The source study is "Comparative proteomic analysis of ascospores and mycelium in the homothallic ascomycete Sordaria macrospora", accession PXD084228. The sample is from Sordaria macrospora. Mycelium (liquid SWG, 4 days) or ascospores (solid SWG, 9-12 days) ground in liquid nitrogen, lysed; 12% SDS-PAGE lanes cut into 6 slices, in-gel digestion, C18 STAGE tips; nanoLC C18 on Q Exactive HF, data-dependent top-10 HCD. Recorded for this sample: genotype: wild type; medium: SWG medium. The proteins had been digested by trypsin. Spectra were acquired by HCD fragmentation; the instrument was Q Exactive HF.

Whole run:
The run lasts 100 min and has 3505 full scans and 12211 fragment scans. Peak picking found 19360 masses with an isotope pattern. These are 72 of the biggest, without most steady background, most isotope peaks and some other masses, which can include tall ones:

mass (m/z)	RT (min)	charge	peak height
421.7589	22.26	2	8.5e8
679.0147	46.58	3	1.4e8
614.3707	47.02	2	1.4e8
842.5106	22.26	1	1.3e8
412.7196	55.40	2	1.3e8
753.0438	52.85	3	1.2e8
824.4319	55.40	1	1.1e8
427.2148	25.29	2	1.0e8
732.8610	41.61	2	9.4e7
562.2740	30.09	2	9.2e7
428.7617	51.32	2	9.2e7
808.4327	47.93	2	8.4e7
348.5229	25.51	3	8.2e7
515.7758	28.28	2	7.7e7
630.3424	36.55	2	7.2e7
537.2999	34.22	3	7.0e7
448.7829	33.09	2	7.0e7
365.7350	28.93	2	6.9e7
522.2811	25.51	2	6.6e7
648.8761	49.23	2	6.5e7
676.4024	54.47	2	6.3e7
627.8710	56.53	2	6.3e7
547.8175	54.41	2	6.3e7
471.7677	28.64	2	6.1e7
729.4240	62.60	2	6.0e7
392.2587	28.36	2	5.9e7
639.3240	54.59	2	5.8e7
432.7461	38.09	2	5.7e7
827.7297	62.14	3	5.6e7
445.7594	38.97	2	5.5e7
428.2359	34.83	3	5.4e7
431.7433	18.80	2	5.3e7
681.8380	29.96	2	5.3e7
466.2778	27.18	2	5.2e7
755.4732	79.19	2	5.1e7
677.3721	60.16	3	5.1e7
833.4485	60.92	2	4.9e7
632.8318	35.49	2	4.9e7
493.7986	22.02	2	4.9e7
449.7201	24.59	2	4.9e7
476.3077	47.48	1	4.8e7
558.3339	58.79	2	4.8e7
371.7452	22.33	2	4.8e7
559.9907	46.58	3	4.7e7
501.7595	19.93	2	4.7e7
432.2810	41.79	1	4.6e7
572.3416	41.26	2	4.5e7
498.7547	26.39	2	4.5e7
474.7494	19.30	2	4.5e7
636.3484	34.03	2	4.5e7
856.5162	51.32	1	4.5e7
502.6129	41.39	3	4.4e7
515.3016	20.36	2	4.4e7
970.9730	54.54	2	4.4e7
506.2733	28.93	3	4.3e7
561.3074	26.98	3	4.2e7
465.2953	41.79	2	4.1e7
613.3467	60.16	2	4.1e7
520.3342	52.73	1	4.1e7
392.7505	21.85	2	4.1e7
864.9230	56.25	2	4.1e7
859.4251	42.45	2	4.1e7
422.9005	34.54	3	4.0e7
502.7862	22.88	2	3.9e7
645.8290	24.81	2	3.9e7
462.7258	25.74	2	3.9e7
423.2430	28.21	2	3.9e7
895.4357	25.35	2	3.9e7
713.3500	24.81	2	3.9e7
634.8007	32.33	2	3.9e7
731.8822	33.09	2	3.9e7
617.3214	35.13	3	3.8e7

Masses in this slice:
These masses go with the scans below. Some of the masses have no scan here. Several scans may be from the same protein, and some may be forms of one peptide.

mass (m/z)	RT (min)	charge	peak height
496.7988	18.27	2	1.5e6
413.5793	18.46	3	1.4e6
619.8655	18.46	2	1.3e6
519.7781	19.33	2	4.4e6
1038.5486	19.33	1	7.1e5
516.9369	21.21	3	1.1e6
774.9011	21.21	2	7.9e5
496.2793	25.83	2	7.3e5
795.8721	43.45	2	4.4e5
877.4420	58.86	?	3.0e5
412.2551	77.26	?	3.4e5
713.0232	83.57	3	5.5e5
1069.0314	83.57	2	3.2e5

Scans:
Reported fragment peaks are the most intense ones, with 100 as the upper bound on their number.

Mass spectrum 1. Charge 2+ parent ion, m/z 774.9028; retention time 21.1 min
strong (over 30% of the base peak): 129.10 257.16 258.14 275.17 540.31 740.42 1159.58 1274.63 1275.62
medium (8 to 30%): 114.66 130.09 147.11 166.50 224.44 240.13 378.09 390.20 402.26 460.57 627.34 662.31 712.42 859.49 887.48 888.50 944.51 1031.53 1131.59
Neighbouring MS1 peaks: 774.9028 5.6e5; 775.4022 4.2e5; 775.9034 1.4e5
Best hit: RVFHSLFGSQDQK (high)
Source protein: Probable enoyl-CoA hydratase, mitochondrial (SMACR_02210, A0A8S8ZMR8)
Annotation:
- y1-H2O, 129.10
- y1-NH3, 130.09
- y1, 147.11
- y2-H2O, 257.16
- y2-NH3, 258.14
- y2, 275.17
- y3, 390.20
- b4, 540.31
- b5, 627.34
- y6, 662.31
- a6, 712.42
- b6, 740.42
- b7, 887.48
- b8, 944.51
- b9, 1031.53
- b10, 1159.58
- b11, 1274.63
- y11-H2O, 1275.62

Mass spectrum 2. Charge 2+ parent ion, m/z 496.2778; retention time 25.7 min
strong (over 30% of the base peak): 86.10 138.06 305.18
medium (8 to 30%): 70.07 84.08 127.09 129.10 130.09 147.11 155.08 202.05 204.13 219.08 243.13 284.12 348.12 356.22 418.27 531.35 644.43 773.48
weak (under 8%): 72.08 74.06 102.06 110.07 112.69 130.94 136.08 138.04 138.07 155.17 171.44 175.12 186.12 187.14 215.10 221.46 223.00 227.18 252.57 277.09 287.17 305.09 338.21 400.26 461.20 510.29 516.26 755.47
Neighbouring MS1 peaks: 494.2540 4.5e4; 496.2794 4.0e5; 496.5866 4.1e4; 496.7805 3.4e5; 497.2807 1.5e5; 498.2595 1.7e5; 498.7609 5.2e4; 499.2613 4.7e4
Best hit: AM[Oxidation]ELILTGK (high)
Source protein: Probable enoyl-CoA hydratase, mitochondrial (SMACR_02210, A0A8S8ZMR8)
Annotation:
- immonium T, 74.06
- immonium K-NH3, 84.08
- immonium L/I, 86.10
- immonium E, 102.06
- y1-H2O, 129.10
- y1-NH3, 130.09
- y1, 147.11
- b2-CH4SO, 155.08
- y2-H2O, 186.12
- y2, 204.13
- b2, 219.08
- internal LI, 227.18
- internal EL, 243.13
- internal M[Oxidation]E, 277.09
- b3-CH4SO, 284.12
- y3-H2O, 287.17
- y3, 305.18
- internal ELI-H2O, 338.21
- b3, 348.12
- internal ELI, 356.22
- y4-H2O, 400.26
- y4, 418.27
- b4, 461.20
- y5, 531.35
- y6, 644.43
- y7-H2O, 755.47
- y7, 773.48

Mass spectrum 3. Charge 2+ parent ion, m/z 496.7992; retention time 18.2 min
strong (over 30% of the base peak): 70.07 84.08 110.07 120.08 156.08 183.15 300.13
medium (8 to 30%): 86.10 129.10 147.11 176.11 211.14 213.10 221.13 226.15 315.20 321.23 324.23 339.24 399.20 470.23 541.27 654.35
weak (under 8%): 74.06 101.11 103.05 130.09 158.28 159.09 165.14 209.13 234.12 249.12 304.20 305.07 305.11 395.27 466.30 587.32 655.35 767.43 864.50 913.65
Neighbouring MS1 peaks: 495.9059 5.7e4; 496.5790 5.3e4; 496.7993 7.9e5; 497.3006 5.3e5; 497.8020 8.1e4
Best hit: KPIIAAVSGH (high)
Source protein: Probable enoyl-CoA hydratase, mitochondrial (SMACR_02210, A0A8S8ZMR8)
Annotation:
- immonium P, 70.07
- immonium K-NH3, 84.08
- immonium L/I, 86.10
- a1, 101.11
- immonium H, 110.07
- y1, 156.08
- internal PI-CO, 183.15
- b2-NH3, 209.13
- internal PI, 211.14
- y2, 213.10
- b2, 226.15
- y3, 300.13
- b3-H2O, 321.23
- internal PII, 324.23
- b3, 339.24
- internal PIIA, 395.27
- y4, 399.20
- internal PIIAA, 466.30
- y5, 470.23
- y6, 541.27
- y7, 654.35
- y8, 767.43
- y9, 864.50

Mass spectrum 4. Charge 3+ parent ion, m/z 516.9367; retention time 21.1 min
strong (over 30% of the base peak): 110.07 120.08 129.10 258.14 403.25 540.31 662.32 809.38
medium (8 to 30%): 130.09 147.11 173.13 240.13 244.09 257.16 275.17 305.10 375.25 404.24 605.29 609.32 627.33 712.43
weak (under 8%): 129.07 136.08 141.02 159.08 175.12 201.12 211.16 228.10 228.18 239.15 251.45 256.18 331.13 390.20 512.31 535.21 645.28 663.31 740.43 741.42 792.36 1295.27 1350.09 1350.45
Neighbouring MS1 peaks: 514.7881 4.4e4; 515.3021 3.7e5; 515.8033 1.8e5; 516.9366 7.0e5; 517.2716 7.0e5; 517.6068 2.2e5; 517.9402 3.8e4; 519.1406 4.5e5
The same neutral mass as scan 1, in a different charge state and at about the same time. Recurring here: scan 1's b4, b5, b6, y1, y2, y3 and y6.
Best hit: RVFHSLFGSQDQK (high)
Source protein: Probable enoyl-CoA hydratase, mitochondrial (SMACR_02210, A0A8S8ZMR8)
Annotation:
- immonium H, 110.07
- immonium F, 120.08
- y1-H2O, 129.10
- y1-NH3, 130.09
- y1, 147.11
- internal SL-CO, 173.13
- internal SL, 201.12
- a2, 228.18
- b2-NH3, 239.15
- internal QD, 244.09
- b2, 256.18
- y2-H2O, 257.16
- y2-NH3, 258.14
- y2, 275.17
- internal SQD, 331.13
- a3, 375.25
- y3, 390.20
- b3, 403.25
- a4, 512.31
- b4, 540.31
- y5, 605.29
- b5-H2O, 609.32
- b5, 627.33
- y6-NH3, 645.28
- y6, 662.32
- a6, 712.43
- b6, 740.43
- y7-NH3, 792.36
- y7, 809.38

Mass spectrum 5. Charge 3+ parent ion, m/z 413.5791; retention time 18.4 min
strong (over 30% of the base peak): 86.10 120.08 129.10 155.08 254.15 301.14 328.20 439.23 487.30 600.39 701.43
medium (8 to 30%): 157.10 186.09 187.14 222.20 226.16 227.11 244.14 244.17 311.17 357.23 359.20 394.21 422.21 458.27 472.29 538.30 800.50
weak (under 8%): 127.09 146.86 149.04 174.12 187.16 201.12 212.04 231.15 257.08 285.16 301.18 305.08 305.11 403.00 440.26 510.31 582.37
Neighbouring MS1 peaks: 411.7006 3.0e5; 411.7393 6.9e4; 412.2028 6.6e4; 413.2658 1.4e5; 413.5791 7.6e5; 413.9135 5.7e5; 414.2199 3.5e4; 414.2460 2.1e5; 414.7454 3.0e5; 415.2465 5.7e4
Best hit: PGVGQVTLSRPK (high)
Source protein: Probable enoyl-CoA hydratase, mitochondrial (SMACR_02210, A0A8S8ZMR8)
Annotation:
- immonium L/I, 86.10
- a2, 127.09
- y1-H2O, 129.10
- b2, 155.08
- internal GV, 157.10
- internal GQ, 186.09
- internal VT, 201.12
- a3, 226.16
- internal SR, 244.14
- y2, 244.17
- b3, 254.15
- internal VGQ, 285.16
- b4, 311.17
- internal LSR, 357.23
- b5-NH3, 422.21
- b5, 439.23
- internal TLSR, 458.27
- y4, 487.30
- a6, 510.31
- b6, 538.30
- y5-H2O, 582.37
- y5, 600.39
- y6, 701.43
- y7, 800.50

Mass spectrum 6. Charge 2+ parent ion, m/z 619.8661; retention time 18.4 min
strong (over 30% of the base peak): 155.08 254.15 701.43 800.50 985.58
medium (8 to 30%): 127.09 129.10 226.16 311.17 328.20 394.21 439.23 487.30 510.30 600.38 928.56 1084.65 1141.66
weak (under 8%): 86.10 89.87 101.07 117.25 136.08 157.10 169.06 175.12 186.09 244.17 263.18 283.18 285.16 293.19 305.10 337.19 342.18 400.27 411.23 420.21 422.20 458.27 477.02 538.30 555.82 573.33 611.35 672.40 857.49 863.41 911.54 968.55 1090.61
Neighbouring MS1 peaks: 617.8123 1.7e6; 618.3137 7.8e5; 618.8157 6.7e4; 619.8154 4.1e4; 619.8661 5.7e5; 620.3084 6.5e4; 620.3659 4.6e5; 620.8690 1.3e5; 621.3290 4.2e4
The same neutral mass as scan 5, at another charge and at about the same time. The peaks in common include scan 5's b4, b5, b6, y2, y4, y5, y6 and y7.
Best hit: PGVGQVTLSRPK (high)
Source protein: Probable enoyl-CoA hydratase, mitochondrial (SMACR_02210, A0A8S8ZMR8)
Annotation:
- immonium L/I, 86.10
- immonium Q, 101.07
- a2, 127.09
- y1-H2O, 129.10
- b2, 155.08
- internal GV, 157.10
- internal GQ, 186.09
- a3, 226.16
- y2, 244.17
- b3, 254.15
- a4, 283.18
- internal VGQ, 285.16
- b4, 311.17
- internal GVGQ, 342.18
- y3, 400.27
- a5, 411.23
- b5-NH3, 422.20
- b5, 439.23
- internal TLSR, 458.27
- y4, 487.30
- a6, 510.30
- b6, 538.30
- y5, 600.38
- prec-NH3^2, 611.35
- y6, 701.43
- y7, 800.50
- y8-NH3, 911.54
- y8, 928.56
- y9-NH3, 968.55
- y9, 985.58
- y10, 1084.65
- y11, 1141.66

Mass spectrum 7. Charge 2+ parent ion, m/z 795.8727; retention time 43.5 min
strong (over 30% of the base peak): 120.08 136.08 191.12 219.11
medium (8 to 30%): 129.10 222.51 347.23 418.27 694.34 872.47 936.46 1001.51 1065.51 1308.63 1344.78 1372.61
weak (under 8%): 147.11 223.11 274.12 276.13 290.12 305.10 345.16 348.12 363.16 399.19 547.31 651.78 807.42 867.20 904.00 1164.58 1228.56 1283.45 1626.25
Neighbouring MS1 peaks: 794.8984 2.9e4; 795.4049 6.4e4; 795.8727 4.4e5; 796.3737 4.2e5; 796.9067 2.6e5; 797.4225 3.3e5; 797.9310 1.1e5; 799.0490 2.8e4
Best hit: AFGSYEELM[Oxidation]EASLK (high)
Source protein: Probable enoyl-CoA hydratase, mitochondrial (SMACR_02210, A0A8S8ZMR8)
Annotation:
- immonium F, 120.08
- y1-H2O, 129.10
- immonium Y, 136.08
- y1, 147.11
- a2, 191.12
- b2, 219.11
- b3, 276.13
- b4-H2O, 345.16
- y3, 347.23
- internal M[Oxidation]EA, 348.12
- b4, 363.16
- y4, 418.27
- y5, 547.31
- y6, 694.34
- y7, 807.42
- y8-CH4SO, 872.47
- y8, 936.46
- y9-CH4SO, 1001.51
- y9, 1065.51
- y10-CH4SO, 1164.58
- y10, 1228.56
- y12-CH4SO, 1308.63
- y12, 1372.61

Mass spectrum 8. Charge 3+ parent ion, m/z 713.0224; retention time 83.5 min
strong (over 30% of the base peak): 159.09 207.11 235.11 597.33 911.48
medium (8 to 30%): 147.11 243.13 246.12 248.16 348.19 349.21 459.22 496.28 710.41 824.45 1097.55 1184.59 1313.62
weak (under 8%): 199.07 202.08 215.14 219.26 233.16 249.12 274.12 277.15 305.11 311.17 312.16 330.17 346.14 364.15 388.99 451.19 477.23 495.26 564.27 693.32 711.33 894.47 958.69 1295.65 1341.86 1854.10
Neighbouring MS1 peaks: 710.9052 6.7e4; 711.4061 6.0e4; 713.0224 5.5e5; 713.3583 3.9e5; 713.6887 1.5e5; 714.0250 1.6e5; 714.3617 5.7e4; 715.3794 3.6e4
Best hit: AYLESFIESWSNLTFTTK (high)
Source protein: Probable enoyl-CoA hydratase, mitochondrial (SMACR_02210, A0A8S8ZMR8)
Annotation:
- y1, 147.11
- immonium W, 159.09
- internal SN, 202.08
- a2, 207.11
- internal LT, 215.14
- b2, 235.11
- internal LE, 243.13
- internal SW-CO, 246.12
- y2, 248.16
- internal TF, 249.12
- internal SW, 274.12
- internal YL, 277.15
- internal ESF-H2O, 346.14
- b3, 348.19
- y3, 349.21
- internal ESF, 364.15
- b4-H2O, 459.22
- b4, 477.23
- y4, 496.28
- b5, 564.27
- y5, 597.33
- b6-H2O, 693.32
- y6, 710.41
- b6, 711.33
- y7, 824.45
- y8-NH3, 894.47
- y8, 911.48
- y9, 1097.55
- y10, 1184.59
- y11-H2O, 1295.65
- b11, 1313.62

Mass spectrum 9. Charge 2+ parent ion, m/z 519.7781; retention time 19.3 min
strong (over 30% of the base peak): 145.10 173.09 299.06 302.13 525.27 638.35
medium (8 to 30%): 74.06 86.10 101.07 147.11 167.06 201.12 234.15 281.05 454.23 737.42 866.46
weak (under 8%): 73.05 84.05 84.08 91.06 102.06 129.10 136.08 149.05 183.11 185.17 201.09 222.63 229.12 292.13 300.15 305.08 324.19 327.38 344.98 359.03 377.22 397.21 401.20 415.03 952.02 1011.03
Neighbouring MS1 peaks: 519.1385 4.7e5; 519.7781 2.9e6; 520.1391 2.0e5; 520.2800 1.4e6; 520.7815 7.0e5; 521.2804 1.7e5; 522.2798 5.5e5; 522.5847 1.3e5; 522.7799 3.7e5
Best hit: TAEVIAGYSK (high)
Source protein: Probable enoyl-CoA hydratase, mitochondrial (SMACR_02210, A0A8S8ZMR8)
Annotation:
- a1, 74.06
- immonium E-H2O, 84.05
- immonium K-NH3, 84.08
- immonium L/I, 86.10
- immonium E, 102.06
- y1-H2O, 129.10
- immonium Y, 136.08
- a2, 145.10
- y1, 147.11
- b2, 173.09
- internal AE, 201.09
- internal EV-CO, 201.12
- internal EV, 229.12
- y2, 234.15
- internal AGY, 292.13
- internal AEV, 300.15
- b3, 302.13
- y3, 397.21
- b4, 401.20
- y4, 454.23
- y5, 525.27
- y6, 638.35
- y7, 737.42
- y8, 866.46

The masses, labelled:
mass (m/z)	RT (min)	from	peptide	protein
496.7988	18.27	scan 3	KPIIAAVSGH	Probable enoyl-CoA hydratase, mitochondrial (A0A8S8ZMR8)
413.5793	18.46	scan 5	PGVGQVTLSRPK	Probable enoyl-CoA hydratase, mitochondrial (A0A8S8ZMR8)
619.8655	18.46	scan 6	PGVGQVTLSRPK	Probable enoyl-CoA hydratase, mitochondrial (A0A8S8ZMR8)
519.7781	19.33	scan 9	TAEVIAGYSK	Probable enoyl-CoA hydratase, mitochondrial (A0A8S8ZMR8)
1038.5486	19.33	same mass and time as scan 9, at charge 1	TAEVIAGYSK	Probable enoyl-CoA hydratase, mitochondrial (A0A8S8ZMR8)
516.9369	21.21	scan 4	RVFHSLFGSQDQK	Probable enoyl-CoA hydratase, mitochondrial (A0A8S8ZMR8)
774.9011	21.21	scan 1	RVFHSLFGSQDQK	Probable enoyl-CoA hydratase, mitochondrial (A0A8S8ZMR8)
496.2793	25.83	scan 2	AM[Oxidation]ELILTGK	Probable enoyl-CoA hydratase, mitochondrial (A0A8S8ZMR8)
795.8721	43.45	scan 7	AFGSYEELM[Oxidation]EASLK	Probable enoyl-CoA hydratase, mitochondrial (A0A8S8ZMR8)
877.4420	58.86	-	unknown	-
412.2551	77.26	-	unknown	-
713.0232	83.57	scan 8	AYLESFIESWSNLTFTTK	Probable enoyl-CoA hydratase, mitochondrial (A0A8S8ZMR8)
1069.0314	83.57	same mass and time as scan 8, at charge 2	AYLESFIESWSNLTFTTK	Probable enoyl-CoA hydratase, mitochondrial (A0A8S8ZMR8)

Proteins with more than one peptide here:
- Scans 1, 2, 3, 4, 5, 6, 7, 8 and 9: 7 peptides of Probable enoyl-CoA hydratase, mitochondrial (SMACR_02210, A0A8S8ZMR8). These scans cover residues 53-64, 119-146, 197-205, 221-244 and 271-283 of its 300 residues.